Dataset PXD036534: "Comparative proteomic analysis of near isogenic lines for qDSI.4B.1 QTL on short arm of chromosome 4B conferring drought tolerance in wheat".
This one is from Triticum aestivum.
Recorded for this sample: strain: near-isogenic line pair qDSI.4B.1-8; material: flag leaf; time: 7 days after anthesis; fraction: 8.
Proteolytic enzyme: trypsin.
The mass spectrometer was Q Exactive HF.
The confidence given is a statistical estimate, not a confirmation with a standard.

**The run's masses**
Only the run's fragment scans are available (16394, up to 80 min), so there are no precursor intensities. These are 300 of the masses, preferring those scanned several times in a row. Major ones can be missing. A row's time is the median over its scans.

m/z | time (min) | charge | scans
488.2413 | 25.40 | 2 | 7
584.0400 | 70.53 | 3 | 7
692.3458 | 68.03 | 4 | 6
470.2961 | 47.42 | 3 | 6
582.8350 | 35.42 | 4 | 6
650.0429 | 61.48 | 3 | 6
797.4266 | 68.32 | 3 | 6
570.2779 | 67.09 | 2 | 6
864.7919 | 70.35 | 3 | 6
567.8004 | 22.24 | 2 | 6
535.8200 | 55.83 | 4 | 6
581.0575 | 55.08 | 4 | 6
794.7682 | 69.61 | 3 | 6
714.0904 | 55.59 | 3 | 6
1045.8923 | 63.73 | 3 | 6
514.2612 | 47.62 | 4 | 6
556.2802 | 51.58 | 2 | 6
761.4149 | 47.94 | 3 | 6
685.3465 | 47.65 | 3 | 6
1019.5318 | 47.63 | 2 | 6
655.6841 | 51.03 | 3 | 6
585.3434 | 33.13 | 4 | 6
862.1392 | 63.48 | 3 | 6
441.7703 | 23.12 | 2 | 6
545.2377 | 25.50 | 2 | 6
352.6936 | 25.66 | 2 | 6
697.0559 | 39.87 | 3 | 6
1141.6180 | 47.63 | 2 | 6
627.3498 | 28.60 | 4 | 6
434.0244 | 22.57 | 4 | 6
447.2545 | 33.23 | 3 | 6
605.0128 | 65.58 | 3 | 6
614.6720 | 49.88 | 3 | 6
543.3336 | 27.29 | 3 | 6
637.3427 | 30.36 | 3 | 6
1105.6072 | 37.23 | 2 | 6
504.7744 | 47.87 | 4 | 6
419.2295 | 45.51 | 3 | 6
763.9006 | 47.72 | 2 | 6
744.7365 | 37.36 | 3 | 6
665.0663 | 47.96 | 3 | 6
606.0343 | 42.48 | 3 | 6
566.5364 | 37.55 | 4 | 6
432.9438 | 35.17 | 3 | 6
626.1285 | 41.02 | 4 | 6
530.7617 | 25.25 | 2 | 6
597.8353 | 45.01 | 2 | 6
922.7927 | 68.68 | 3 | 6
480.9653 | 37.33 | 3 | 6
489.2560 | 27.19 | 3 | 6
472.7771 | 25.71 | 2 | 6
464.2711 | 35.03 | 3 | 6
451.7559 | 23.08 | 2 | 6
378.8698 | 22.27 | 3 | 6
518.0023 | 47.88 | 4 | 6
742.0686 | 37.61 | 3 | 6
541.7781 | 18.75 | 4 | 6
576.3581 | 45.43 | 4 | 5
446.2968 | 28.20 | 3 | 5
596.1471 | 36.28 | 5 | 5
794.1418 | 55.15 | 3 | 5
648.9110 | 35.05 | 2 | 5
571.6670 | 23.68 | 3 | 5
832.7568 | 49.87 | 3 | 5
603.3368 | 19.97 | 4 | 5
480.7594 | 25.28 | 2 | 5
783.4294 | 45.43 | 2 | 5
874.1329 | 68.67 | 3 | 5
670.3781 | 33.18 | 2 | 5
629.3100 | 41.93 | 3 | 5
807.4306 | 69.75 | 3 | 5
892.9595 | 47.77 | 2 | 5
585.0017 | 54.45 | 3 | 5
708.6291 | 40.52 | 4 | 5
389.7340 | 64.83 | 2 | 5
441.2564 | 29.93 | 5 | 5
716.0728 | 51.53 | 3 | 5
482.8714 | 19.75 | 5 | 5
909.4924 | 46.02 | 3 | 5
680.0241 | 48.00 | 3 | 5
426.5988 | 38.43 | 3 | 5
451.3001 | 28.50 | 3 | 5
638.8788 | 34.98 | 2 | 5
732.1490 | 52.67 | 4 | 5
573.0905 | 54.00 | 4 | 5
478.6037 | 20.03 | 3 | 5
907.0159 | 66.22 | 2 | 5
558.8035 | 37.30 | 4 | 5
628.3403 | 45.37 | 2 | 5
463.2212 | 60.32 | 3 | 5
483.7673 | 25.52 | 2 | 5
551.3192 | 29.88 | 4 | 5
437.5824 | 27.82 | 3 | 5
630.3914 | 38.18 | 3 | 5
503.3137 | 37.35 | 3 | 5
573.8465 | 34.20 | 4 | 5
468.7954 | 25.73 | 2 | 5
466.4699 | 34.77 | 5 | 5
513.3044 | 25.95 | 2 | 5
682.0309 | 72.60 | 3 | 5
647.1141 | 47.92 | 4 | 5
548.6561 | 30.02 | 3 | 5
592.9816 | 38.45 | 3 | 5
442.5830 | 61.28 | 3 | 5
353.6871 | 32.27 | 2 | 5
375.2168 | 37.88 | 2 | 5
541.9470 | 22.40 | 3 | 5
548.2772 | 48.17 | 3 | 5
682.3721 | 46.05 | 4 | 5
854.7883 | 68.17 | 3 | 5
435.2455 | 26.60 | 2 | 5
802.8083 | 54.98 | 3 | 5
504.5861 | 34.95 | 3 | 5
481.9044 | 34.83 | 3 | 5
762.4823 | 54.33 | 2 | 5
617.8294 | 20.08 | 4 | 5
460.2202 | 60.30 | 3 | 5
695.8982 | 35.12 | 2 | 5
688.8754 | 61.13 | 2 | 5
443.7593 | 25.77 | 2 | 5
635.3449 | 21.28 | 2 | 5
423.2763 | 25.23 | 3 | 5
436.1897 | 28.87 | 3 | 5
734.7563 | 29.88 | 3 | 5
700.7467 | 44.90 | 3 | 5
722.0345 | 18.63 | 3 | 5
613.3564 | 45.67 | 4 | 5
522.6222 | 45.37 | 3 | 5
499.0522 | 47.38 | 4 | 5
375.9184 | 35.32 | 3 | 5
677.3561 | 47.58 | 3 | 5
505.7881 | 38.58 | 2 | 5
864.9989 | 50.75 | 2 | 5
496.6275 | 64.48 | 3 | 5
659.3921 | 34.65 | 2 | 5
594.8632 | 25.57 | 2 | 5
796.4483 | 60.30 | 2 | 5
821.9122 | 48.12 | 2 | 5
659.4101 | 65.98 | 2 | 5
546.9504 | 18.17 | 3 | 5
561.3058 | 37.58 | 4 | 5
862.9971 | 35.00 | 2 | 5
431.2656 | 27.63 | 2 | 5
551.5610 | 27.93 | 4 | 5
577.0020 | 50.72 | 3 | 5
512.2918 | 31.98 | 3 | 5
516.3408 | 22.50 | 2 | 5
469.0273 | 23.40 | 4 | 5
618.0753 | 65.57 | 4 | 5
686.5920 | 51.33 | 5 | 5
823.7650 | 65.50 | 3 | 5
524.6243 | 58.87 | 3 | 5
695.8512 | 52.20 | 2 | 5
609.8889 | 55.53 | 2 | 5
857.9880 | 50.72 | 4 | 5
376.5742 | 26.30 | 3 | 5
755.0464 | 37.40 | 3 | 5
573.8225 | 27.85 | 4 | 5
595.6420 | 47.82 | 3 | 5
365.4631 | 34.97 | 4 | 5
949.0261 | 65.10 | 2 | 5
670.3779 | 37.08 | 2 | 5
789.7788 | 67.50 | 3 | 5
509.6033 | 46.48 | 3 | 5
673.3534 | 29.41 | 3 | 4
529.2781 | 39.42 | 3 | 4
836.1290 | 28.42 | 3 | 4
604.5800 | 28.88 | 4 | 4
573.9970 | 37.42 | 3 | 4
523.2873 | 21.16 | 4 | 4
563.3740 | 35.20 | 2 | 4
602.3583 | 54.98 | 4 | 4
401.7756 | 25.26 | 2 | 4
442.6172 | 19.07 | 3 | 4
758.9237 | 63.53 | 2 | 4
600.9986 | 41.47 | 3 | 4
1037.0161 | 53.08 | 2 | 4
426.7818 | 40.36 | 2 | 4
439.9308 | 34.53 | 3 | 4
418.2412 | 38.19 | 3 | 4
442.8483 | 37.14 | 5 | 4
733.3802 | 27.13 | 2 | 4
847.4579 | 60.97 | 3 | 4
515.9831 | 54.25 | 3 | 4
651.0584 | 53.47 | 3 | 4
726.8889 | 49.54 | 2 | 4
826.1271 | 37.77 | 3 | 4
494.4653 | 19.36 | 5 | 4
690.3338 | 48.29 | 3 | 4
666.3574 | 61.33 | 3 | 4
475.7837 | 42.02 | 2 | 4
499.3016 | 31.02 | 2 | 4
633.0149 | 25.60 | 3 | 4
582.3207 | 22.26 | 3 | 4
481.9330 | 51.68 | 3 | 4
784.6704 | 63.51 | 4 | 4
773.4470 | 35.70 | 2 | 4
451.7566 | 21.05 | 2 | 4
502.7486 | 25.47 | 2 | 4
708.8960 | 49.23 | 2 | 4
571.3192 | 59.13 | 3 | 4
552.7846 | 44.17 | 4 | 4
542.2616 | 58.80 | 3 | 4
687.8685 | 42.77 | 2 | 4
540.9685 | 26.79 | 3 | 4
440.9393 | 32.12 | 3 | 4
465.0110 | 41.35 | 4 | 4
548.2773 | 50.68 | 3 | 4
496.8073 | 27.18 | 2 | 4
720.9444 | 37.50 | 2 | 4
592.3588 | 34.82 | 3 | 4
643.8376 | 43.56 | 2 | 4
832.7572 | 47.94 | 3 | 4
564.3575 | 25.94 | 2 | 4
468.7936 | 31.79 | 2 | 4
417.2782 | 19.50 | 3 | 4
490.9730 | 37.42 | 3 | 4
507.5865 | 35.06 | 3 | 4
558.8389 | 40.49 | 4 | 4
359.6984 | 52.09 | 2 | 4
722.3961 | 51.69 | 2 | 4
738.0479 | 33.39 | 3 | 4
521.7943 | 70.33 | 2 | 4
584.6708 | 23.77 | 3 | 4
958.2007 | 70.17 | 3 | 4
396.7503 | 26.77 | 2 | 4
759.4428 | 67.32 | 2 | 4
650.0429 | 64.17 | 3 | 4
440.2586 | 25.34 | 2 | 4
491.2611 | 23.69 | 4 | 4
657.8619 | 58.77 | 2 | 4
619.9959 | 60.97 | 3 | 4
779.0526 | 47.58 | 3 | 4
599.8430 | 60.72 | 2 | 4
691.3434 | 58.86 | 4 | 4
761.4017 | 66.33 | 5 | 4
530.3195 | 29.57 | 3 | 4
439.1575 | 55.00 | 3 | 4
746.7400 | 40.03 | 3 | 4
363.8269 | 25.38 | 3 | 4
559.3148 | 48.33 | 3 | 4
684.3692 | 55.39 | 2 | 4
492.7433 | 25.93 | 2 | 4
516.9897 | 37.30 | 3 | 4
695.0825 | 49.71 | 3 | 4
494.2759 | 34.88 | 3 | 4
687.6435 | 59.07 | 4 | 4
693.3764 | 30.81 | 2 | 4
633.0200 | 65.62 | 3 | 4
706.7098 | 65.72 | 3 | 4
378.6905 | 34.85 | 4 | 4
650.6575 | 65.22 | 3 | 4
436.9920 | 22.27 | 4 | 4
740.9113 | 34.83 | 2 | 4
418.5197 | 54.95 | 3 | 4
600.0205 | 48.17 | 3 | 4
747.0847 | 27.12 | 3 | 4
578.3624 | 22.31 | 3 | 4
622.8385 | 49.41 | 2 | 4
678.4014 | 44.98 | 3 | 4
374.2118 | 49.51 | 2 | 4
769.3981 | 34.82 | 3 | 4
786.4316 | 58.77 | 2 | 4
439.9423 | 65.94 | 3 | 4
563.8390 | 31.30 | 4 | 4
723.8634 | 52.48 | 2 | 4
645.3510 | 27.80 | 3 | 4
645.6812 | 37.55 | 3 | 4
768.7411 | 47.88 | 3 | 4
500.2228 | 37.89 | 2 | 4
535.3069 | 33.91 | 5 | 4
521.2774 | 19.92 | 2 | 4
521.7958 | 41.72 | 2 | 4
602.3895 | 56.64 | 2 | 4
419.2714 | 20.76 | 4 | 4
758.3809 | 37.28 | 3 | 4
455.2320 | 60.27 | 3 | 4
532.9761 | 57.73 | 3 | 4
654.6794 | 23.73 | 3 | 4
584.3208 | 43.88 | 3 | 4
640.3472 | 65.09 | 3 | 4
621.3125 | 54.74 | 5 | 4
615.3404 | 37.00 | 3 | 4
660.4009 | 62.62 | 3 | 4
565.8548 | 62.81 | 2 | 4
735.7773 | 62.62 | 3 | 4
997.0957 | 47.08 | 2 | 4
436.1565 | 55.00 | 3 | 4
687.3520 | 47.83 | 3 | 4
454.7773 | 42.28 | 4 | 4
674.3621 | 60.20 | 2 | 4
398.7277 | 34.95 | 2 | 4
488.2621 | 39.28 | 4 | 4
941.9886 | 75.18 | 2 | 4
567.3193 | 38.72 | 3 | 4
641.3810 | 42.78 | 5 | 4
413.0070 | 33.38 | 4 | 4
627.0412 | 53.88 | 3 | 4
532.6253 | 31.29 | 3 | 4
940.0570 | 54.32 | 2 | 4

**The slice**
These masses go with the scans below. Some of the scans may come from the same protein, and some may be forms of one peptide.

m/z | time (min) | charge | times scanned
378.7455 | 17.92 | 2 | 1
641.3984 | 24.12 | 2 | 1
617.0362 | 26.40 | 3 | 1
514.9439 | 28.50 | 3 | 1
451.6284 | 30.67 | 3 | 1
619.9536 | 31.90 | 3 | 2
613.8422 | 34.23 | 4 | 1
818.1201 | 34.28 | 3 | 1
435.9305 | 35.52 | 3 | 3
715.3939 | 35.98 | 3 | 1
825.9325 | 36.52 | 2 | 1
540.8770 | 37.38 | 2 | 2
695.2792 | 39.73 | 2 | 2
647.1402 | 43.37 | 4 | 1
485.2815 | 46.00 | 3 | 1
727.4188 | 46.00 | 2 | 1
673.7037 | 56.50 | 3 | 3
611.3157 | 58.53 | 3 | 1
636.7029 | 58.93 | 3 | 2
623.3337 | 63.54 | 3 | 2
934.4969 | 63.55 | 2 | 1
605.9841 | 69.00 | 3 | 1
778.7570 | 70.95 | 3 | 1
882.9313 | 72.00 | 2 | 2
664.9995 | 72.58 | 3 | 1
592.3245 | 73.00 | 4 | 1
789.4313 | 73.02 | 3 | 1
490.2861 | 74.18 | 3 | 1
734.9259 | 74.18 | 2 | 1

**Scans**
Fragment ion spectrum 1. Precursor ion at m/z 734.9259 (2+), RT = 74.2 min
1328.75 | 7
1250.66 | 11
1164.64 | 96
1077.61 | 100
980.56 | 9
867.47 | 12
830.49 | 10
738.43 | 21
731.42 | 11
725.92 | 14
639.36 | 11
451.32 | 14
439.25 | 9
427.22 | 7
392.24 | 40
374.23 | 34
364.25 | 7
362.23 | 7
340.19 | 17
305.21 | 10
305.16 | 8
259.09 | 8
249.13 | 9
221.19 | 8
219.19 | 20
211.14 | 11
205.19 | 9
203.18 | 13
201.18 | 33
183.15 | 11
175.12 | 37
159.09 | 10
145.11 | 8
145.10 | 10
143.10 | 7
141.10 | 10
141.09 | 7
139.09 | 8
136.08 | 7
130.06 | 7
Interpretation: [iTRAQ8plex]-SPLEVFVAFR, 99%
Source protein: oligopeptidase A (CFC21_090638, A0A9R1LEP1)
Ion assignments: 175.12 (y1) | 639.36 (y5) | 738.43 (y6) | 867.47 (y7) | 980.56 (y8) | 1077.61 (y9) | 392.24 (b1) | 731.42 (b4) | 830.49 (b5) | 305.16 (y2-NH3) | 364.25 (a1) | 725.92 (precursor-H2O++) | 183.15 (int. PL-CO) | 211.14 (int. PL) | 340.19 (int. PLE) | 439.25 (int. PLEV) | 305.21 (whole tag)

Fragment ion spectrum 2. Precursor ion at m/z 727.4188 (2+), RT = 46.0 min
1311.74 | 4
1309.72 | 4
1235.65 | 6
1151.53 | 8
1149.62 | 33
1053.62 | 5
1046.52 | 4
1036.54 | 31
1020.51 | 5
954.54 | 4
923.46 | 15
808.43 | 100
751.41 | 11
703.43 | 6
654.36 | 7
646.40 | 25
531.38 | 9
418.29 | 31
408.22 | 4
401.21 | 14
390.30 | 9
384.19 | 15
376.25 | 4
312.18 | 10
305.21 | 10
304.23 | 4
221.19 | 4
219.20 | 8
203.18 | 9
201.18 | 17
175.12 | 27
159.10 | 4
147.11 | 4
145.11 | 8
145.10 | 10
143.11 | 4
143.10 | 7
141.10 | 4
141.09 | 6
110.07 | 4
Interpretation: [iTRAQ8plex]-ILDGPPGVPER, 99%
Source protein: K Homology domain-containing protein (CFC21_076106, A0A9R1KY46)
Ion assignments: 175.12 (y1) | 401.21 (y3) | 654.36 (y6) | 751.41 (y7) | 808.43 (y8) | 923.46 (y9) | 1036.54 (y10) | 418.29 (b1) | 531.38 (b2) | 646.40 (b3) | 703.43 (b4) | 954.54 (b7) | 1053.62 (b8) | 384.19 (y3-NH3) | 390.30 (a1)

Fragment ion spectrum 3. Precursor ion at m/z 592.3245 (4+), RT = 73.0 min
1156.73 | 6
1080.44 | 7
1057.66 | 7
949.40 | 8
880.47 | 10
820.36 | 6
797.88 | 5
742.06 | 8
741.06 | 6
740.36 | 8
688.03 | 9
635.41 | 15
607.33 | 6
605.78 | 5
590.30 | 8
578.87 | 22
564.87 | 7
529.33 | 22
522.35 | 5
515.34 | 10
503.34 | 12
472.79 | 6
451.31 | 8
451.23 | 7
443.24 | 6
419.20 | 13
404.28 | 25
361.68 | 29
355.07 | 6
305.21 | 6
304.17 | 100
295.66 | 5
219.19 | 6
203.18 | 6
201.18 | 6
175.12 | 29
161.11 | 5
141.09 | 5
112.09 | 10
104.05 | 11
Interpretation: [iTRAQ8plex]-VVLRDGLVLMEDDFRER, 99%
Source protein: UDP-glucuronate decarboxylase (LOC123097883, W5DZS4)
Ion assignments: 175.12 (y1) | 607.33 (y4) | 304.17 (y4++) | 361.68 (y5++) | 419.20 (y6++) | 605.78 (y9++) | 740.36 (y12++) | 797.88 (y13++) | 404.28 (b1) | 503.34 (b2) | 472.79 (b6++) | 1057.66 (b7) | 529.33 (b7++) | 1156.73 (b8) | 578.87 (b8++) | 635.41 (b9++) | 880.47 (b13++) | 443.24 (y3-NH3) | 590.30 (y4-NH3) | 295.66 (y4-NH3++) | 820.36 (y6-NH3) | 949.40 (y7-NH3) | 1080.44 (y8-NH3) | 104.05 (imm M) | 112.09 (imm R-NH3) | 305.21 (whole tag)

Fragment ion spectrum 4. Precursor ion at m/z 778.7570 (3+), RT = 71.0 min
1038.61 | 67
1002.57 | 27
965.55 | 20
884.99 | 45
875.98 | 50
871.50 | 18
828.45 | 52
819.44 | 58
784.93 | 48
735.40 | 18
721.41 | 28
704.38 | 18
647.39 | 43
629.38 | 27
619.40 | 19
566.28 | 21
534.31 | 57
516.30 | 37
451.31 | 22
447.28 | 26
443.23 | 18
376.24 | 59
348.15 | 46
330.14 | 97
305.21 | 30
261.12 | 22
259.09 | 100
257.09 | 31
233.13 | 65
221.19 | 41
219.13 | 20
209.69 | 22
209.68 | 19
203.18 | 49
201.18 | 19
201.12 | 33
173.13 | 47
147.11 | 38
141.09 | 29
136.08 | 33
Interpretation: [iTRAQ8plex]-AASIPSK[iTRAQ8plex]C[Methylthio]GVSIPYSIS, 99%
Source protein: Non-specific lipid-transfer protein (A0A3B6GKQ2)
Ion assignments: 219.13 (y2) | 566.28 (y5) | 376.24 (b1) | 447.28 (b2) | 534.31 (b3) | 647.39 (b4) | 735.40 (b9++) | 784.93 (b10++) | 828.45 (b11++) | 884.99 (b12++) | 201.12 (y2-H2O) | 516.30 (b3-H2O) | 629.38 (b4-H2O) | 819.44 (b11-H2O++) | 875.98 (b12-H2O++) | 619.40 (a4) | 233.13 (int. PY-CO) | 261.12 (int. PY) | 136.08 (imm Y) | 305.21 (whole tag)

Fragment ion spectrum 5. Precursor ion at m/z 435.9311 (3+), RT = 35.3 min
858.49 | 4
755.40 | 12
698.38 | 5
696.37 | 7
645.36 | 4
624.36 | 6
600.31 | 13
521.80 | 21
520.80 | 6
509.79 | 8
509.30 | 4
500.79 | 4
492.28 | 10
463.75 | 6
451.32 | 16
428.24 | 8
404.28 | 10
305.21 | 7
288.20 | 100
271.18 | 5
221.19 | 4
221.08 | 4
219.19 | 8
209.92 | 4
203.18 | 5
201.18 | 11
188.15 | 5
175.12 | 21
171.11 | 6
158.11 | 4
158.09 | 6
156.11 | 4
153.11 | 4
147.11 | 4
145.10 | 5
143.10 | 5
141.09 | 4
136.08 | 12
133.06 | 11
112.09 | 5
Interpretation: no peptide assigned

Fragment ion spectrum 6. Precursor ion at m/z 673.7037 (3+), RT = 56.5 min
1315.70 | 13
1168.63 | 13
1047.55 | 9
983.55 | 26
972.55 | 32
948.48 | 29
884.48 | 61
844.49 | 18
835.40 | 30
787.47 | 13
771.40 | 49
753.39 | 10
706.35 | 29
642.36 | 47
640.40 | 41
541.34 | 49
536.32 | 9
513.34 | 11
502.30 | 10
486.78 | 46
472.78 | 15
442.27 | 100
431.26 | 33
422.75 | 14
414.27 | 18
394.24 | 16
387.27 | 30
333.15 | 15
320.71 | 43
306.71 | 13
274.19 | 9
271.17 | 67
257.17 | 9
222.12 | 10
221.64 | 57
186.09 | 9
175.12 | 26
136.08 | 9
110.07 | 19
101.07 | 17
Interpretation: [iTRAQ8plex]-HVVFGQVLEGM[Oxidation]DIVR, 99%
Source protein: Peptidyl-prolyl cis-trans isomerase (CYP20-1, A0A3B5ZM11)
Ion assignments: 175.12 (y1) | 274.19 (y2) | 387.27 (y3) | 502.30 (y4) | 706.35 (y6) | 835.40 (y7) | 948.48 (y8) | 1047.55 (y9) | 442.27 (b1) | 221.64 (b1++) | 541.34 (b2) | 271.17 (b2++) | 640.40 (b3) | 320.71 (b3++) | 787.47 (b4) | 394.24 (b4++) | 844.49 (b5) | 422.75 (b5++) | 972.55 (b6) | 486.78 (b6++) | 536.32 (b7++) | 642.36 (y6-CH4SO) | 771.40 (y7-CH4SO) | 884.48 (y8-CH4SO) | 983.55 (y9-CH4SO) | 1168.63 (y11-CH4SO) | 1315.70 (y12-CH4SO) | 414.27 (a1) | 513.34 (a2) | 186.09 (int. GQ) | 333.15 (int. FGQ) | 101.07 (imm Q) | 110.07 (imm H)

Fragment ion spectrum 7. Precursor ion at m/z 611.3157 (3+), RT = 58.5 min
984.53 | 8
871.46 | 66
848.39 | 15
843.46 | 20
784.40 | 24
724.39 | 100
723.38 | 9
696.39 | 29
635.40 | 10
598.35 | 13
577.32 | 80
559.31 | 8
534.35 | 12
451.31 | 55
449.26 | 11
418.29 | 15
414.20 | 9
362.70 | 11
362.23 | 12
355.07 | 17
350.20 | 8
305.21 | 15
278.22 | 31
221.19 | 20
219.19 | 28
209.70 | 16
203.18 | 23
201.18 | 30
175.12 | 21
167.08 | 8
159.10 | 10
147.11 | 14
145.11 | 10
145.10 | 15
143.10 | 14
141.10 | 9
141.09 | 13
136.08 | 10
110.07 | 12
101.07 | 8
Interpretation: [iTRAQ8plex]-GSQFFIC[Methylthio]TM[Oxidation]K[iTRAQ8plex], 99%
Source protein: Peptidyl-prolyl cis-trans isomerase (CYP20-1, A0A3B5ZM11)
Ion assignments: 451.31 (y1) | 598.35 (y2) | 350.20 (y3++) | 848.39 (y4) | 362.23 (b1) | 449.26 (b2) | 577.32 (b3) | 724.39 (b4) | 871.46 (b5) | 984.53 (b6) | 534.35 (y2-CH4SO) | 635.40 (y3-CH4SO) | 784.40 (y4-CH4SO) | 559.31 (b3-H2O) | 696.39 (a4) | 843.46 (a5) | 101.07 (imm Q) | 305.21 (whole tag)

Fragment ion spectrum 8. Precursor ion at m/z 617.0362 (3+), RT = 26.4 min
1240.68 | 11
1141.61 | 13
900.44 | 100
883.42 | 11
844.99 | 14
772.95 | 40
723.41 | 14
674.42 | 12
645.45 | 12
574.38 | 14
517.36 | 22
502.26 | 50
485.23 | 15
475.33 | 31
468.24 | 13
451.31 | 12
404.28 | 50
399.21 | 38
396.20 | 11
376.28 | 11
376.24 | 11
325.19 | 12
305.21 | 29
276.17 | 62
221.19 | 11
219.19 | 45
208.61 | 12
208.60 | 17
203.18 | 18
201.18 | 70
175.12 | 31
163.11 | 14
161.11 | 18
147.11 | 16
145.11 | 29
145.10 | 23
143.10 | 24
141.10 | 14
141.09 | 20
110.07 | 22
Interpretation: [iTRAQ8plex]-VLK[iTRAQ8plex]PTAEPETR, 99%
Source protein: THO complex subunit 2 (LOC123080780, A0A3B6H6L3)
Ion assignments: 175.12 (y1) | 276.17 (y2) | 502.26 (y4) | 900.44 (y8) | 723.41 (y10++) | 404.28 (b1) | 517.36 (b2) | 475.33 (b3++) | 574.38 (b5++) | 674.42 (b7++) | 485.23 (y4-NH3) | 883.42 (y8-NH3) | 376.28 (a1) | 305.21 (whole tag)

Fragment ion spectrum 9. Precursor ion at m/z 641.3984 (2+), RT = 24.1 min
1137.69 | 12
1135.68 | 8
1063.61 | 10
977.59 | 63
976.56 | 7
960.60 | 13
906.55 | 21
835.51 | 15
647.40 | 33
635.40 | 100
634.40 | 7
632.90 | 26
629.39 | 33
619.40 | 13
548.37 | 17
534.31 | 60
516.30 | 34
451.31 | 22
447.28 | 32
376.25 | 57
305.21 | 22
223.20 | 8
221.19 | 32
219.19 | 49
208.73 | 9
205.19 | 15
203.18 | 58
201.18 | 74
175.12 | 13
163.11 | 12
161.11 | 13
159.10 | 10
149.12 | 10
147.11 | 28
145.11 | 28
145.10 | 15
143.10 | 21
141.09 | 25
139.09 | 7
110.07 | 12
Compared with scan 4, the neutral mass is about 1052.47 Da lighter. Shared peaks include scan 4's b1, b2, b3 and b4.
Interpretation: [iTRAQ8plex]-AASIPSK[iTRAQ8plex], 70%
Source protein: Non-specific lipid-transfer protein (A0A3B6GKQ2), if the peptide is right
Ion assignments: 451.31 (y1) | 635.40 (y3) | 835.51 (y5) | 906.55 (y6) | 376.25 (b1) | 447.28 (b2) | 534.31 (b3) | 647.40 (b4) | 516.30 (b3-H2O) | 629.39 (b4-H2O) | 619.40 (a4) | 305.21 (whole tag)

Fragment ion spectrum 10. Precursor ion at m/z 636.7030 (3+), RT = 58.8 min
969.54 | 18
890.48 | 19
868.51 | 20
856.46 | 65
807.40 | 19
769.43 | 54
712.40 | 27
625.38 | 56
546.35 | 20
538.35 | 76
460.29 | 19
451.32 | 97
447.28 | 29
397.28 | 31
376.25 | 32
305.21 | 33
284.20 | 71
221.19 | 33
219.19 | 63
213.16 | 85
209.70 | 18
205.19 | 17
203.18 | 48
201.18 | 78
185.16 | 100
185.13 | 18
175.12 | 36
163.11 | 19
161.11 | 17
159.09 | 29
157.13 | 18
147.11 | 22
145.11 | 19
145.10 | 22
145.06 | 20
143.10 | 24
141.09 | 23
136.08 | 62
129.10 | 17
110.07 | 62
Interpretation: unknown

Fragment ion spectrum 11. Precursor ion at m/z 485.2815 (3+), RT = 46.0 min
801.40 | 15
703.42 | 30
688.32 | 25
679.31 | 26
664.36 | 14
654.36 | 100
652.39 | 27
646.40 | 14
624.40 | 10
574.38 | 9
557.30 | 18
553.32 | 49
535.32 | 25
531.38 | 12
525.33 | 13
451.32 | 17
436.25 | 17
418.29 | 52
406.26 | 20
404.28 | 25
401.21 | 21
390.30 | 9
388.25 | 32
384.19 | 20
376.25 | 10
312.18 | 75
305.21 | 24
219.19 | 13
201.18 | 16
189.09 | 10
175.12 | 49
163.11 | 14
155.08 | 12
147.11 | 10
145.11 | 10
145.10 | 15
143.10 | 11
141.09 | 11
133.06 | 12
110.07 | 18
Same neutral mass as scan 2, in a different charge state and at about the same time. The peaks in common include that scan's b1, b2, b3, b4, y1, y3 and y6.
Interpretation: [iTRAQ8plex]-ILDGPPGVPER, 99%
Source protein: K Homology domain-containing protein (CFC21_076106, A0A9R1KY46)
Ion assignments: 175.12 (y1) | 401.21 (y3) | 557.30 (y5) | 654.36 (y6) | 418.29 (b1) | 531.38 (b2) | 646.40 (b3) | 703.42 (b4) | 384.19 (y3-NH3) | 390.30 (a1) | 305.21 (whole tag)

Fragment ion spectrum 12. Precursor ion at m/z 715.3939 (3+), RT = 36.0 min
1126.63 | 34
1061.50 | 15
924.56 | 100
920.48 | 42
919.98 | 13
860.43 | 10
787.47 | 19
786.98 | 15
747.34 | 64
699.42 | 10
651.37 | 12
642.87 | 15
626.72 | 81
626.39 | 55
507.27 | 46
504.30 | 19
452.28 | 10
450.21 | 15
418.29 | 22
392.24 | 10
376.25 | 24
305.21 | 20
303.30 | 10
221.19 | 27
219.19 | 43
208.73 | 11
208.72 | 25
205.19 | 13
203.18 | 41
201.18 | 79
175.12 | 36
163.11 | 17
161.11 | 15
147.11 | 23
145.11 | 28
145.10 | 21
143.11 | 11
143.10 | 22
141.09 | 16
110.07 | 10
Interpretation: [iTRAQ8plex]-AQFK[iTRAQ8plex]SNLPAESMGR, 99%
Source protein: Ribosomal protein L35A (CFC21_096551, A0A9R1M3D2)
Ion assignments: 175.12 (y1) | 450.21 (y4) | 747.34 (y7) | 860.43 (y8) | 1061.50 (y10) | 376.25 (b1) | 504.30 (b2) | 651.37 (b3) | 642.87 (b6++) | 699.42 (b7++) | 305.21 (whole tag)

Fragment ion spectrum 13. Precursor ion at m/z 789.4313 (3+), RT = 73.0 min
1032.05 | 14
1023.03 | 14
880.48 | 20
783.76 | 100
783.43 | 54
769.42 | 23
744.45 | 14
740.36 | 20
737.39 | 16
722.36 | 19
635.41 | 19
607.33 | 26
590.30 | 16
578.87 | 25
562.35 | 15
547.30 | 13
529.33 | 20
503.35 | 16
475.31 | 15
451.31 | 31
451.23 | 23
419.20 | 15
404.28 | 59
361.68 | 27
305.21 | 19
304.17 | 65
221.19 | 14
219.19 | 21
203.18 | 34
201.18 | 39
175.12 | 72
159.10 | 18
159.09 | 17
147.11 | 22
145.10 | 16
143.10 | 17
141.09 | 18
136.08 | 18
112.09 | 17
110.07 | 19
The same neutral mass as scan 3, at another charge and at about the same time. Shared peaks include that scan's b9++, b13++, y1, y4, y4++, y5++, y6++ and y12++.
Interpretation: [iTRAQ8plex]-VVLRDGLVLMEDDFRER, 99%
Source protein: UDP-glucuronate decarboxylase (LOC123097883, W5DZS4)
Ion assignments: 175.12 (y1) | 607.33 (y4) | 304.17 (y4++) | 722.36 (y5) | 361.68 (y5++) | 419.20 (y6++) | 740.36 (y12++) | 404.28 (b1) | 503.35 (b2) | 529.33 (b7++) | 578.87 (b8++) | 635.41 (b9++) | 880.48 (b13++) | 1032.05 (b15++) | 590.30 (y4-NH3) | 783.43 (precursor-H2O+++) | 783.76 (precursor-NH3+++) | 112.09 (imm R-NH3) | 305.21 (whole tag)

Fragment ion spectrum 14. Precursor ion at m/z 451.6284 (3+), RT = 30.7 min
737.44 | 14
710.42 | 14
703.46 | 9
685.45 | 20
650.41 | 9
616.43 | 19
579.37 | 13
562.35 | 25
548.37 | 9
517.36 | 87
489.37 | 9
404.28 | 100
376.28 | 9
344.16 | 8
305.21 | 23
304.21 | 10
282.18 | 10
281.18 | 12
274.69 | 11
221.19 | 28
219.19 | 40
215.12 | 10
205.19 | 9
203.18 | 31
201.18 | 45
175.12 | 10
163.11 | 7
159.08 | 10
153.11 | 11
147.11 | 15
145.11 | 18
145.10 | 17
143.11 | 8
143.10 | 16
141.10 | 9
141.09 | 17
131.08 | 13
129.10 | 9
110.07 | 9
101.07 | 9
Interpretation: [iTRAQ8plex]-VLVSAQK[iTRAQ8plex], 85%; alternatively [iTRAQ8plex]-IVVSAQK[iTRAQ8plex], 10%
Source protein: K Homology domain-containing protein (CFC21_076106, A0A9R1KY46)
Ion assignments, taking the likeliest candidate: 579.37 (y2) | 650.41 (y3) | 737.44 (y4) | 404.28 (b1) | 517.36 (b2) | 616.43 (b3) | 703.46 (b4) | 562.35 (y2-NH3) | 685.45 (b4-H2O) | 376.28 (a1) | 489.37 (a2) | 131.08 (int. SA-CO) | 159.08 (int. SA) | 101.07 (imm Q) | 305.21 (whole tag)

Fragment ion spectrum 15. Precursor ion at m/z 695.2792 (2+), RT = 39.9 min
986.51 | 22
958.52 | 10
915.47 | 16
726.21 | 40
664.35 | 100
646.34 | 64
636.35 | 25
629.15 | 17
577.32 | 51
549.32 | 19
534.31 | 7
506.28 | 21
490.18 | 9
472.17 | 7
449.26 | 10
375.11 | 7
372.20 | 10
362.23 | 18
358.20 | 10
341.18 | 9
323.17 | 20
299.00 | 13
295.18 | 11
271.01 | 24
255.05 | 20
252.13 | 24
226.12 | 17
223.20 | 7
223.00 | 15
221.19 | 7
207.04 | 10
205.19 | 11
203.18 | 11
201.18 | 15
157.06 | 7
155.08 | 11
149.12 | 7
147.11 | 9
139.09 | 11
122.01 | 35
Interpretation: [iTRAQ8plex]-GSGASPPGAC[Methylthio]C[Methylthio]S, 99%
Source protein: Non-specific lipid-transfer protein (A0A3B6GKQ2)
Ion assignments: 255.05 (y2) | 629.15 (y6) | 726.21 (y7) | 362.23 (b1) | 449.26 (b2) | 506.28 (b3) | 577.32 (b4) | 664.35 (b5) | 915.47 (b8) | 986.51 (b9) | 646.34 (b5-H2O) | 549.32 (a4) | 636.35 (a5) | 958.52 (a9) | 155.08 (int. PG) | 226.12 (int. PGA) | 252.13 (int. PPG) | 271.01 (int. C[Methylthio]C[Methylthio]-CO) | 299.00 (int. C[Methylthio]C[Methylthio]) | 323.17 (int. PPGA) | 375.11 (int. PGAC[Methylthio])

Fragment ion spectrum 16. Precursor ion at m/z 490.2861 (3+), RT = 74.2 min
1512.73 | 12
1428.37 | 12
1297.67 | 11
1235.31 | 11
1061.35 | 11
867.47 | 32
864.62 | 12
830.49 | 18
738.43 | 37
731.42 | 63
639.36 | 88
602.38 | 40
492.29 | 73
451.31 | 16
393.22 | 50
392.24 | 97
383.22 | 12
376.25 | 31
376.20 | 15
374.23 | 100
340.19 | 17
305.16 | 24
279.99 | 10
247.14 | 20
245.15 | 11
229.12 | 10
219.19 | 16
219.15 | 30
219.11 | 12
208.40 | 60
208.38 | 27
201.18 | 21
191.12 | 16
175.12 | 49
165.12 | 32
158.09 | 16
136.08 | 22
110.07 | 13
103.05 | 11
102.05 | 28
The same neutral mass as scan 1, in a different charge state and at about the same time. The peaks in common include scan 1's b1, b4, b5, y1, y5, y6 and y7.
Interpretation: [iTRAQ8plex]-SPLEVFVAFR, 99%
Source protein: oligopeptidase A (CFC21_090638, A0A9R1LEP1)
Ion assignments: 175.12 (y1) | 393.22 (y3) | 492.29 (y4) | 639.36 (y5) | 738.43 (y6) | 867.47 (y7) | 392.24 (b1) | 602.38 (b3) | 731.42 (b4) | 830.49 (b5) | 158.09 (y1-NH3) | 305.16 (y2-NH3) | 376.20 (y3-NH3) | 191.12 (int. AF-CO) | 219.11 (int. AF) | 219.15 (int. VF-CO) | 229.12 (int. EV) | 247.14 (int. VF) | 340.19 (int. PLE) | 102.05 (imm E)

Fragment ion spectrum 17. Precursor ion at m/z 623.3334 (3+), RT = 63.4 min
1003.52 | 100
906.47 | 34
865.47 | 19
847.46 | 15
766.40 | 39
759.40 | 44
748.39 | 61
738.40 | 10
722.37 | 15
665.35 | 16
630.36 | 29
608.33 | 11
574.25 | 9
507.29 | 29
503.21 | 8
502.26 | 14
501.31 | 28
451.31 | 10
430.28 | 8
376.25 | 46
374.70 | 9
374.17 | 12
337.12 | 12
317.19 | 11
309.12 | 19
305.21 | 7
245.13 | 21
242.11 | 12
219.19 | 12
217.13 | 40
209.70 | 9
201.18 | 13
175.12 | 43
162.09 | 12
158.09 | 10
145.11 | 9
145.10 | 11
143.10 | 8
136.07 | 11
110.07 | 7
Interpretation: [iTRAQ8plex]-AMTGTVPFEEALAAR, 99%
Source protein: phosphoserine phosphatase (LOC123160685, A0A3B6RFC6)
Ion assignments: 175.12 (y1) | 317.19 (y3) | 430.28 (y4) | 501.31 (y5) | 630.36 (y6) | 759.40 (y7) | 906.47 (y8) | 1003.52 (y9) | 502.26 (y9++) | 376.25 (b1) | 507.29 (b2) | 608.33 (b3) | 665.35 (b4) | 766.40 (b5) | 865.47 (b6) | 158.09 (y1-NH3) | 748.39 (b5-H2O) | 847.46 (b6-H2O) | 217.13 (int. PF-CO) | 245.13 (int. PF) | 374.17 (int. PFE) | 503.21 (int. PFEE) | 574.25 (int. PFEEA)

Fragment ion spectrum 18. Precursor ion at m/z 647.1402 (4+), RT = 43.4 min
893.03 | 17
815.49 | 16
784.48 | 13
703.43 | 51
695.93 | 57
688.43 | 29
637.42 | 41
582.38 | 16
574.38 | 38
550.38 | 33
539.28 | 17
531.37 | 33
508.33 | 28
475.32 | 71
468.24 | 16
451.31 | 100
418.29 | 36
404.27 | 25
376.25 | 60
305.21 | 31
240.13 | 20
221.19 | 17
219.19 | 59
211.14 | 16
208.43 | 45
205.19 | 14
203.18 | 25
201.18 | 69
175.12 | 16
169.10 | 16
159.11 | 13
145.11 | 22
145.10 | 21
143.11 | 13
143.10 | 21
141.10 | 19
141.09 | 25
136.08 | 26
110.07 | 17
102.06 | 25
Interpretation: [iTRAQ8plex]-AVVEPSAK[iTRAQ8plex]PAAATFSVK[iTRAQ8plex], 99%
Source protein: pyridoxal 5'-phosphate synthase (glutamine hydrolyzing) (CFC21_052590, A0A9R1K6Y9)
Ion assignments: 451.31 (y1) | 550.38 (y2) | 637.42 (y3) | 784.48 (y4) | 376.25 (b1) | 475.32 (b2) | 574.38 (b3) | 703.43 (b4) | 695.93 (b8++) | 815.49 (b11++) | 141.10 (int. PA-CO) | 169.10 (int. PA) | 240.13 (int. PAA) | 688.43 (int. PSAK[iTRAQ8plex]) | 102.06 (imm E) | 305.21 (whole tag)

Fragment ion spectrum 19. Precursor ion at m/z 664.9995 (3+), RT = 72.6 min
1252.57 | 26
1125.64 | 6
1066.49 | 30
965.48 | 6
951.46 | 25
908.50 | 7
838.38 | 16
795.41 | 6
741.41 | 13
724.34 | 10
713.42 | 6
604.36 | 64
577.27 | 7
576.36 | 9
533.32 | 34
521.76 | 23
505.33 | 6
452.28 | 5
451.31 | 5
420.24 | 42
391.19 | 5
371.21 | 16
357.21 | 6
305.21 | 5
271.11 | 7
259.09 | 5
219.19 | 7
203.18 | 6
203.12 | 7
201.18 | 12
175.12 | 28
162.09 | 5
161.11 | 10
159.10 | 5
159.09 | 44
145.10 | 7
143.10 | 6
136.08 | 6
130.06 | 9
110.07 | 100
Interpretation: [iTRAQ8plex]-DLAHWDLNFWSER, 99%
Source protein: oligopeptidase A (CFC21_090638, A0A9R1LEP1)
Ion assignments: 175.12 (y1) | 391.19 (y3) | 577.27 (y4) | 724.34 (y5) | 838.38 (y6) | 951.46 (y7) | 1066.49 (y8) | 1252.57 (y9) | 420.24 (b1) | 533.32 (b2) | 604.36 (b3) | 741.41 (b4) | 371.21 (b4++) | 521.76 (b6++) | 505.33 (a2) | 576.36 (a3) | 713.42 (a4) | 110.07 (imm H) | 159.09 (imm W) | 305.21 (whole tag)

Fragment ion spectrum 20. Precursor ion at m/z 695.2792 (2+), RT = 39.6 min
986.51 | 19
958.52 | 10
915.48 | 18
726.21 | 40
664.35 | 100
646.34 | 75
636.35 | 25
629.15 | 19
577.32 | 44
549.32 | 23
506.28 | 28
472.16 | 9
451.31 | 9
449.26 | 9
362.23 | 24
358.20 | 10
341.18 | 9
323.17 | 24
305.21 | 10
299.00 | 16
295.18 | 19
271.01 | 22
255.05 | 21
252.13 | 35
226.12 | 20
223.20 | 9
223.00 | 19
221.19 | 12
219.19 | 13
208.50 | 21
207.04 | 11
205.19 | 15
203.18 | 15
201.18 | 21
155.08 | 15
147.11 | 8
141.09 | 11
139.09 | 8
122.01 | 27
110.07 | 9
The same precursor as scan 15 and at about the same time. Shared peaks include scan 15's b3, b4, b5, b8, b9, y2, y6 and y7.
Interpretation: [iTRAQ8plex]-GSGASPPGAC[Methylthio]C[Methylthio]S, 99%
Source protein: Non-specific lipid-transfer protein (A0A3B6GKQ2)
Ion assignments: 255.05 (y2) | 629.15 (y6) | 726.21 (y7) | 362.23 (b1) | 449.26 (b2) | 506.28 (b3) | 577.32 (b4) | 664.35 (b5) | 915.48 (b8) | 986.51 (b9) | 646.34 (b5-H2O) | 549.32 (a4) | 636.35 (a5) | 958.52 (a9) | 155.08 (int. PG) | 226.12 (int. PGA) | 252.13 (int. PPG) | 271.01 (int. C[Methylthio]C[Methylthio]-CO) | 299.00 (int. C[Methylthio]C[Methylthio]) | 323.17 (int. PPGA) | 472.16 (int. PPGAC[Methylthio]) | 305.21 (whole tag)

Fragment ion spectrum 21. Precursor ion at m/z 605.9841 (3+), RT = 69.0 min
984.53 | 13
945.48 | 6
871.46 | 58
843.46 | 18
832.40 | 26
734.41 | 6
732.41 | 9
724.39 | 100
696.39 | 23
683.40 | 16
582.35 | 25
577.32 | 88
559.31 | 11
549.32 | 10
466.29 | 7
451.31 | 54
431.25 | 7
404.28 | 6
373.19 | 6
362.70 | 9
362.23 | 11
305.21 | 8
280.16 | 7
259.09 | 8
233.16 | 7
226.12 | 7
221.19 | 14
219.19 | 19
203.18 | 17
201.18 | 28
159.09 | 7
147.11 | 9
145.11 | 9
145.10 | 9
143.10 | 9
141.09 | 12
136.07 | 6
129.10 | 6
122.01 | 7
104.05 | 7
Relative to scan 7, the neutral mass is about 15.99 Da lighter. Shared peaks include scan 7's b1, b3, b4, b5, b6 and y1. Moved by the same mass: that scan's y2 to 582.35, y4 to 832.40.
Interpretation: [iTRAQ8plex]-GSQFFIC[Methylthio]TMK[iTRAQ8plex], 99%
Source protein: Peptidyl-prolyl cis-trans isomerase (CYP20-1, A0A3B5ZM11)
Ion assignments: 451.31 (y1) | 582.35 (y2) | 683.40 (y3) | 832.40 (y4) | 945.48 (y5) | 362.23 (b1) | 577.32 (b3) | 724.39 (b4) | 871.46 (b5) | 984.53 (b6) | 431.25 (b2-H2O) | 559.31 (b3-H2O) | 549.32 (a3) | 696.39 (a4) | 843.46 (a5) | 104.05 (imm M) | 305.21 (whole tag)

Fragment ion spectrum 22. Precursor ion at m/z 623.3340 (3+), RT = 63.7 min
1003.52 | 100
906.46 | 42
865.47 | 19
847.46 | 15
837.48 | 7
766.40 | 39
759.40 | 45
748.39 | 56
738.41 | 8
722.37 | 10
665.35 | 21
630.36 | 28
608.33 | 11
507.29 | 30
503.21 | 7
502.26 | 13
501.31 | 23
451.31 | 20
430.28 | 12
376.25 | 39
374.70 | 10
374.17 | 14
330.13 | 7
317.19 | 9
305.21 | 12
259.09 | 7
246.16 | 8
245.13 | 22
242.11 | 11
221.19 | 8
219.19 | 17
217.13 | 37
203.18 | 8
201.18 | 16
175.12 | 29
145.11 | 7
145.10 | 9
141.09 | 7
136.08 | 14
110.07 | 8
The same precursor as scan 17 and at about the same time. Recurring here: scan 17's y3, y4, y5, y6, y7, y8, y9 and y9++.
Interpretation: [iTRAQ8plex]-AMTGTVPFEEALAAR, 99%
Source protein: phosphoserine phosphatase (LOC123160685, A0A3B6RFC6)
Ion assignments: 175.12 (y1) | 246.16 (y2) | 317.19 (y3) | 430.28 (y4) | 501.31 (y5) | 630.36 (y6) | 759.40 (y7) | 906.46 (y8) | 1003.52 (y9) | 502.26 (y9++) | 376.25 (b1) | 507.29 (b2) | 608.33 (b3) | 665.35 (b4) | 766.40 (b5) | 865.47 (b6) | 748.39 (b5-H2O) | 847.46 (b6-H2O) | 738.41 (a5) | 837.48 (a6) | 217.13 (int. PF-CO) | 245.13 (int. PF) | 259.09 (int. EE) | 330.13 (int. EEA) | 374.17 (int. PFE) | 503.21 (int. PFEE) | 305.21 (whole tag)

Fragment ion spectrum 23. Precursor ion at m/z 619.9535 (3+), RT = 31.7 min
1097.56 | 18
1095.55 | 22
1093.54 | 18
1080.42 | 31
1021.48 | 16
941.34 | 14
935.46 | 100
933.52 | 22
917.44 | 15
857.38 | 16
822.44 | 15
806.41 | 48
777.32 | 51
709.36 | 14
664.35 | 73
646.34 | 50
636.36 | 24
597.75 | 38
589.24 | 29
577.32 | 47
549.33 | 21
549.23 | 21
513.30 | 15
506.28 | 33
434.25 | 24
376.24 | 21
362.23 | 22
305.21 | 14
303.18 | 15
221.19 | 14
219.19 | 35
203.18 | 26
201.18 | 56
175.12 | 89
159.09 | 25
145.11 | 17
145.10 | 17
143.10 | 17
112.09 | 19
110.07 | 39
Compared with scan 15, the neutral mass is about 468.29 Da heavier. Recurring here: that scan's b1, b3, b4 and b5.
Interpretation: [iTRAQ8plex]-GSGASPPGAC[Methylthio]C[Methylthio]SGVRR, 90%
Source protein: Non-specific lipid-transfer protein (A0A3B6GKQ2)
Ion assignments: 175.12 (y1) | 549.23 (y10++) | 597.75 (y11++) | 362.23 (b1) | 506.28 (b3) | 577.32 (b4) | 664.35 (b5) | 1080.42 (y10-NH3) | 589.24 (y11-NH3++) | 646.34 (b5-H2O) | 549.33 (a4) | 636.36 (a5) | 112.09 (imm R-NH3) | 305.21 (whole tag)

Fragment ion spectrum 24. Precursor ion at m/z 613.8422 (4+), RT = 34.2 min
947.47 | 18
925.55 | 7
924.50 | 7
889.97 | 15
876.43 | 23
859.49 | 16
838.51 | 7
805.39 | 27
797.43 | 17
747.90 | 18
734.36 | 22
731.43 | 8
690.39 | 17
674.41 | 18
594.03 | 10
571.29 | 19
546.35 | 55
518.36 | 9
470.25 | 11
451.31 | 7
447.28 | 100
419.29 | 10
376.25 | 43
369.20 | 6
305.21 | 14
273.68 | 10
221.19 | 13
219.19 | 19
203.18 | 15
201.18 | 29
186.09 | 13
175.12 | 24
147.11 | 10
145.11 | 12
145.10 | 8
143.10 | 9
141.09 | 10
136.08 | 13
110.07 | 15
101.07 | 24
Interpretation: [iTRAQ8plex]-AAVQGQVDK[iTRAQ8plex]AAAYTTGHR, 99%
Source protein: Uncharacterized protein (CFC21_092747, A0A9R1MUK8)
Ion assignments: 175.12 (y1) | 369.20 (y3) | 470.25 (y4) | 571.29 (y5) | 734.36 (y6) | 805.39 (y7) | 876.43 (y8) | 947.47 (y9) | 690.39 (y10++) | 747.90 (y11++) | 797.43 (y12++) | 889.97 (y14++) | 376.25 (b1) | 447.28 (b2) | 546.35 (b3) | 674.41 (b4) | 731.43 (b5) | 859.49 (b6) | 419.29 (a2) | 518.36 (a3) | 186.09 (int. QG) | 101.07 (imm Q) | 110.07 (imm H) | 136.08 (imm Y) | 305.21 (whole tag)

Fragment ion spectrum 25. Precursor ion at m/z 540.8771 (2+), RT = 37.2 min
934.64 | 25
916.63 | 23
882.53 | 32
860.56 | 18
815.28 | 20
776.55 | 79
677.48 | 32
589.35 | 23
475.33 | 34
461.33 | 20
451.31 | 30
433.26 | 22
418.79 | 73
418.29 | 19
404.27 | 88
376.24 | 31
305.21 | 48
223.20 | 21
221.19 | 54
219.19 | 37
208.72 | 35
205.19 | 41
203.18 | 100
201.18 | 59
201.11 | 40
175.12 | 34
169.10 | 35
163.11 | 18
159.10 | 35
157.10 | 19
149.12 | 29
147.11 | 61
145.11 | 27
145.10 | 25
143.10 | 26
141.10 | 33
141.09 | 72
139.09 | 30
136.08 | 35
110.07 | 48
Interpretation: unknown

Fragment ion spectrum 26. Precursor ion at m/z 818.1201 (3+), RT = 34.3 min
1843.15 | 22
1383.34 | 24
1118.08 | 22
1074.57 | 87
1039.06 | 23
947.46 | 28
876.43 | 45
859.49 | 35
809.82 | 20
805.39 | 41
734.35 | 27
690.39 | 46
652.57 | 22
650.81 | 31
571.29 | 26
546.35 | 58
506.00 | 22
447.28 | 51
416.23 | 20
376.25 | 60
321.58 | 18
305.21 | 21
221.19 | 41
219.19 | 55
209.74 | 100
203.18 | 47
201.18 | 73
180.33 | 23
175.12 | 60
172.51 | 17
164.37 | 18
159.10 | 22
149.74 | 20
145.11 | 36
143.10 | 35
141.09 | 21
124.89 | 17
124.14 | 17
Same neutral mass as scan 24, in a different charge state and at about the same time. Recurring here: that scan's b6, y1, y5, y6, y7, y8, y9 and y10++.
Interpretation: [iTRAQ8plex]-AAVQGQVDK[iTRAQ8plex]AAAYTTGHR, 99%
Source protein: Uncharacterized protein (CFC21_092747, A0A9R1MUK8)
Ion assignments: 175.12 (y1) | 571.29 (y5) | 734.35 (y6) | 805.39 (y7) | 876.43 (y8) | 947.46 (y9) | 690.39 (y10++) | 1039.06 (y17++) | 376.25 (b1) | 447.28 (b2) | 546.35 (b3) | 859.49 (b6)

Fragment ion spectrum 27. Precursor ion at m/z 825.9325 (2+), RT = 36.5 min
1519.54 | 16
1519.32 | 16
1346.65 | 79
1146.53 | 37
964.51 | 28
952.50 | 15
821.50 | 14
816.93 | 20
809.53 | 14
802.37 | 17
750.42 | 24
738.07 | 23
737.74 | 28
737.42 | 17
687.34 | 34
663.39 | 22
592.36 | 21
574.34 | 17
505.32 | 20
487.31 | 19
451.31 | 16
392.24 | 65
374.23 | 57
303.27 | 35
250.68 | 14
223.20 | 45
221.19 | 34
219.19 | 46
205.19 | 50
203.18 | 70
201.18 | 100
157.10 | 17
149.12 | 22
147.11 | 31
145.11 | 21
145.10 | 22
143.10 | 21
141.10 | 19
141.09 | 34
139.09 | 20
Interpretation: [iTRAQ8plex]-SISASVDC[Methylthio]SK[iTRAQ8plex], 99%
Source protein: Non-specific lipid-transfer protein (A0A3B6GKQ2)
Ion assignments: 451.31 (y1) | 687.34 (y3) | 802.37 (y4) | 1146.53 (y8) | 392.24 (b1) | 505.32 (b2) | 592.36 (b3) | 663.39 (b4) | 750.42 (b5) | 964.51 (b7) | 487.31 (b2-H2O) | 574.34 (b3-H2O) | 816.93 (precursor-H2O++)

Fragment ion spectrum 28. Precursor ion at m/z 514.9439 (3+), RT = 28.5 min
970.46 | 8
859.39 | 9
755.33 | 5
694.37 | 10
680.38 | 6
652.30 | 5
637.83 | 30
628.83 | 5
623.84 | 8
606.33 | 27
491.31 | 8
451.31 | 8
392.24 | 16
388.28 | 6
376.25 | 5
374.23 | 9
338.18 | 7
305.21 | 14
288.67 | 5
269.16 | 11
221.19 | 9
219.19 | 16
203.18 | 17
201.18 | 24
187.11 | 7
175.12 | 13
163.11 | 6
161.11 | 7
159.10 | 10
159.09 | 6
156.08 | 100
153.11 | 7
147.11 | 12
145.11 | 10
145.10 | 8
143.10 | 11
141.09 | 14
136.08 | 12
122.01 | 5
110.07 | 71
Interpretation: [iTRAQ8plex]-SVDC[Methylthio]SK[iTRAQ8plex]IH, 99%
Source protein: Non-specific lipid-transfer protein (A0A3B6GKQ2)
Ion assignments: 156.08 (y1) | 269.16 (y2) | 392.24 (b1) | 491.31 (b2) | 606.33 (b3) | 755.33 (b4) | 637.83 (b6++) | 694.37 (b7++) | 628.83 (b6-H2O++) | 110.07 (imm H) | 305.21 (whole tag)

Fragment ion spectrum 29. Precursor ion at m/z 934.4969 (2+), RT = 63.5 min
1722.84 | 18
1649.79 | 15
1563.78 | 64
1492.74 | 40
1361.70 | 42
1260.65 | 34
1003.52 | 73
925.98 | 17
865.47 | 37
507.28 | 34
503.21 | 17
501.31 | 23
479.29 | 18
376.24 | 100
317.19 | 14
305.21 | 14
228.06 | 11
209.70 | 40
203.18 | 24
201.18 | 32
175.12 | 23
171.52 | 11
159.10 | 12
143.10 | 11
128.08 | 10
The same neutral mass as scan 17, at another charge and at about the same time. The peaks in common include that scan's b1, b2, b6, y1, y3, y5 and y9.
Interpretation: [iTRAQ8plex]-AMTGTVPFEEALAAR, 99%
Source protein: phosphoserine phosphatase (LOC123160685, A0A3B6RFC6)
Ion assignments: 175.12 (y1) | 317.19 (y3) | 501.31 (y5) | 1003.52 (y9) | 1260.65 (y12) | 1361.70 (y13) | 1492.74 (y14) | 376.24 (b1) | 507.28 (b2) | 865.47 (b6) | 479.29 (a2) | 925.98 (precursor-NH3++) | 503.21 (int. PFEE) | 305.21 (whole tag)

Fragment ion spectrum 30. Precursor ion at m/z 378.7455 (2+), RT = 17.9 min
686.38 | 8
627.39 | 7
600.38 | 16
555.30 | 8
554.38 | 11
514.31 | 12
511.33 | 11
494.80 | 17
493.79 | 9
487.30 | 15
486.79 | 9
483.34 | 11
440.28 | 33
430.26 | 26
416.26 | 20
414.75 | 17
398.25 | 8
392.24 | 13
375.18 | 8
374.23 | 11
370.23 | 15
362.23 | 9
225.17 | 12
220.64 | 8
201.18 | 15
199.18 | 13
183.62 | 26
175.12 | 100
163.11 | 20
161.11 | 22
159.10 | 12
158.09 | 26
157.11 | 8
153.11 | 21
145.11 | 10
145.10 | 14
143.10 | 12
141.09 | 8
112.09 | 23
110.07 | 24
Interpretation: RLAGLAR, 99%
Source protein: Non-specific lipid-transfer protein (A0A3B6GKQ2)
Ion assignments: 175.12 (y1) | 416.26 (y4) | 487.30 (y5) | 600.38 (y6) | 398.25 (b4) | 511.33 (b5) | 157.11 (y1-H2O) | 158.09 (y1-NH3) | 483.34 (a5) | 370.23 (precursor-NH3++) | 112.09 (imm R-NH3)

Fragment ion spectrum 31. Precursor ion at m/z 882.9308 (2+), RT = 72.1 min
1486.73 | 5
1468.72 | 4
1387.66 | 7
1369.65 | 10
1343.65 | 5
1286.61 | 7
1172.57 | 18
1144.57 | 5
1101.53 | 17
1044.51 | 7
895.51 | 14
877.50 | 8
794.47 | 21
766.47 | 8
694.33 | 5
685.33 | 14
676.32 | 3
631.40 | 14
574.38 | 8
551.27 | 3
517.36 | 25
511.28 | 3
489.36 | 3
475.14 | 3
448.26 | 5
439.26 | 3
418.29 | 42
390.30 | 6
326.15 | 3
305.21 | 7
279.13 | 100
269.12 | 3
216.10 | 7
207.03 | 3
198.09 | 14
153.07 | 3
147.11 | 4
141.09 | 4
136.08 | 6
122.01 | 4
Interpretation: none found

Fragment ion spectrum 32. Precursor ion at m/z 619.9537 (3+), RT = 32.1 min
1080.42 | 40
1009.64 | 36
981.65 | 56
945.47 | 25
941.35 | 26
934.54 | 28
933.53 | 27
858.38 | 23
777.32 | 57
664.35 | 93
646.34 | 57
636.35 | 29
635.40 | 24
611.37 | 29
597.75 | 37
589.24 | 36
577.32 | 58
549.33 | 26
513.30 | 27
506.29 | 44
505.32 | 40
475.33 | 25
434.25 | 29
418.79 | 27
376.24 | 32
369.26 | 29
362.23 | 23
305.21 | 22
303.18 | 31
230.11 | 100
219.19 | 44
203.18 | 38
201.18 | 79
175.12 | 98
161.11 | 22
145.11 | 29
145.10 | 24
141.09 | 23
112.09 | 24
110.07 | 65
Same precursor as scan 23 and at about the same time. Recurring here: that scan's b1, b3, b4, b5, y1 and y11++.
Interpretation: [iTRAQ8plex]-GSGASPPGAC[Methylthio]C[Methylthio]SGVRR, 90%
Source protein: Non-specific lipid-transfer protein (A0A3B6GKQ2)
Ion assignments: 175.12 (y1) | 597.75 (y11++) | 362.23 (b1) | 506.29 (b3) | 577.32 (b4) | 664.35 (b5) | 1080.42 (y10-NH3) | 589.24 (y11-NH3++) | 646.34 (b5-H2O) | 549.33 (a4) | 112.09 (imm R-NH3)

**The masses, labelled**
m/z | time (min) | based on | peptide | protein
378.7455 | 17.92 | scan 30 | RLAGLAR | Non-specific lipid-transfer protein (A0A3B6GKQ2)
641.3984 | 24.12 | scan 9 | [iTRAQ8plex]-AASIPSK[iTRAQ8plex] (uncertain) | Non-specific lipid-transfer protein (A0A3B6GKQ2), if the peptide is right
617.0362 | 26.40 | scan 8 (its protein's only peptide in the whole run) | [iTRAQ8plex]-VLK[iTRAQ8plex]PTAEPETR | THO complex subunit 2 (A0A3B6H6L3) (rests on one peptide)
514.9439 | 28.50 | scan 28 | [iTRAQ8plex]-SVDC[Methylthio]SK[iTRAQ8plex]IH | Non-specific lipid-transfer protein (A0A3B6GKQ2)
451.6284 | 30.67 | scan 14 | [iTRAQ8plex]-VLVSAQK[iTRAQ8plex] | K Homology domain-containing protein (A0A9R1KY46)
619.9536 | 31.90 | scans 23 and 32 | [iTRAQ8plex]-GSGASPPGAC[Methylthio]C[Methylthio]SGVRR | Non-specific lipid-transfer protein (A0A3B6GKQ2)
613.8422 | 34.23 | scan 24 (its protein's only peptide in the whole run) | [iTRAQ8plex]-AAVQGQVDK[iTRAQ8plex]AAAYTTGHR | Uncharacterized protein (A0A9R1MUK8) (rests on one peptide)
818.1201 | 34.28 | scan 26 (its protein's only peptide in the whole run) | [iTRAQ8plex]-AAVQGQVDK[iTRAQ8plex]AAAYTTGHR | Uncharacterized protein (A0A9R1MUK8) (rests on one peptide)
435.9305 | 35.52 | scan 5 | unknown | -
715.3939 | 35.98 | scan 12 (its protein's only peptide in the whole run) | [iTRAQ8plex]-AQFK[iTRAQ8plex]SNLPAESMGR | Ribosomal protein L35A (A0A9R1M3D2) (rests on one peptide)
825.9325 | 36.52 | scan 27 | [iTRAQ8plex]-SISASVDC[Methylthio]SK[iTRAQ8plex] | Non-specific lipid-transfer protein (A0A3B6GKQ2)
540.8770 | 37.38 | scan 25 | unknown | -
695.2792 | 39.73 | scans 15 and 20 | [iTRAQ8plex]-GSGASPPGAC[Methylthio]C[Methylthio]S | Non-specific lipid-transfer protein (A0A3B6GKQ2)
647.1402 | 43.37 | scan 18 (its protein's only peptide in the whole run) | [iTRAQ8plex]-AVVEPSAK[iTRAQ8plex]PAAATFSVK[iTRAQ8plex] | pyridoxal 5'-phosphate synthase (glutamine hydrolyzing) (A0A9R1K6Y9) (rests on one peptide)
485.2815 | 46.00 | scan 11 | [iTRAQ8plex]-ILDGPPGVPER | K Homology domain-containing protein (A0A9R1KY46)
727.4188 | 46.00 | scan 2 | [iTRAQ8plex]-ILDGPPGVPER | K Homology domain-containing protein (A0A9R1KY46)
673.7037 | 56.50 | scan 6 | [iTRAQ8plex]-HVVFGQVLEGM[Oxidation]DIVR | CYP20-1
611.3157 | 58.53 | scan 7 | [iTRAQ8plex]-GSQFFIC[Methylthio]TM[Oxidation]K[iTRAQ8plex] | CYP20-1
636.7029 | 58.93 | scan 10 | unknown | -
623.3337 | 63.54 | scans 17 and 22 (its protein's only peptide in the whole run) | [iTRAQ8plex]-AMTGTVPFEEALAAR | phosphoserine phosphatase (A0A3B6RFC6) (rests on one peptide)
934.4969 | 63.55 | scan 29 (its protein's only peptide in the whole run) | [iTRAQ8plex]-AMTGTVPFEEALAAR | phosphoserine phosphatase (A0A3B6RFC6) (rests on one peptide)
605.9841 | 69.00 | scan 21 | [iTRAQ8plex]-GSQFFIC[Methylthio]TMK[iTRAQ8plex] | CYP20-1
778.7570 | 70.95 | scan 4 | [iTRAQ8plex]-AASIPSK[iTRAQ8plex]C[Methylthio]GVSIPYSIS | Non-specific lipid-transfer protein (A0A3B6GKQ2)
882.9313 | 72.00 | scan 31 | unknown | -
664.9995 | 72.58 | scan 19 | [iTRAQ8plex]-DLAHWDLNFWSER | oligopeptidase A (A0A9R1LEP1)
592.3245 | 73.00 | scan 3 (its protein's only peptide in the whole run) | [iTRAQ8plex]-VVLRDGLVLMEDDFRER | UDP-glucuronate decarboxylase (W5DZS4) (rests on one peptide)
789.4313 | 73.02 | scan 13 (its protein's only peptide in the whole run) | [iTRAQ8plex]-VVLRDGLVLMEDDFRER | UDP-glucuronate decarboxylase (W5DZS4) (rests on one peptide)
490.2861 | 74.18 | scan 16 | [iTRAQ8plex]-SPLEVFVAFR | oligopeptidase A (A0A9R1LEP1)
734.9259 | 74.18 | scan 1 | [iTRAQ8plex]-SPLEVFVAFR | oligopeptidase A (A0A9R1LEP1)

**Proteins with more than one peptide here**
- Scans 1, 16 and 19: 2 peptides of oligopeptidase A (CFC21_090638, A0A9R1LEP1). These scans cover residues 401-413 and 736-745 of its 765 residues.
- Scans 2, 11 and 14: 2 peptides of K Homology domain-containing protein (CFC21_076106, A0A9R1KY46). These scans cover residues 124-130 and 155-165 of its 521 residues.
- Scans 4, 15, 20, 23, 27, 28, 30 and 32: 6 peptides of Non-specific lipid-transfer protein (A0A3B6GKQ2). These scans cover residues 80-101 and 125-150 of its 150 residues. Scan 9 may belong here too.
- Scans 6, 7 and 21: 2 peptides of Peptidyl-prolyl cis-trans isomerase (CYP20-1, A0A3B5ZM11). These scans cover residues 186-195 and 203-217 of its 245 residues.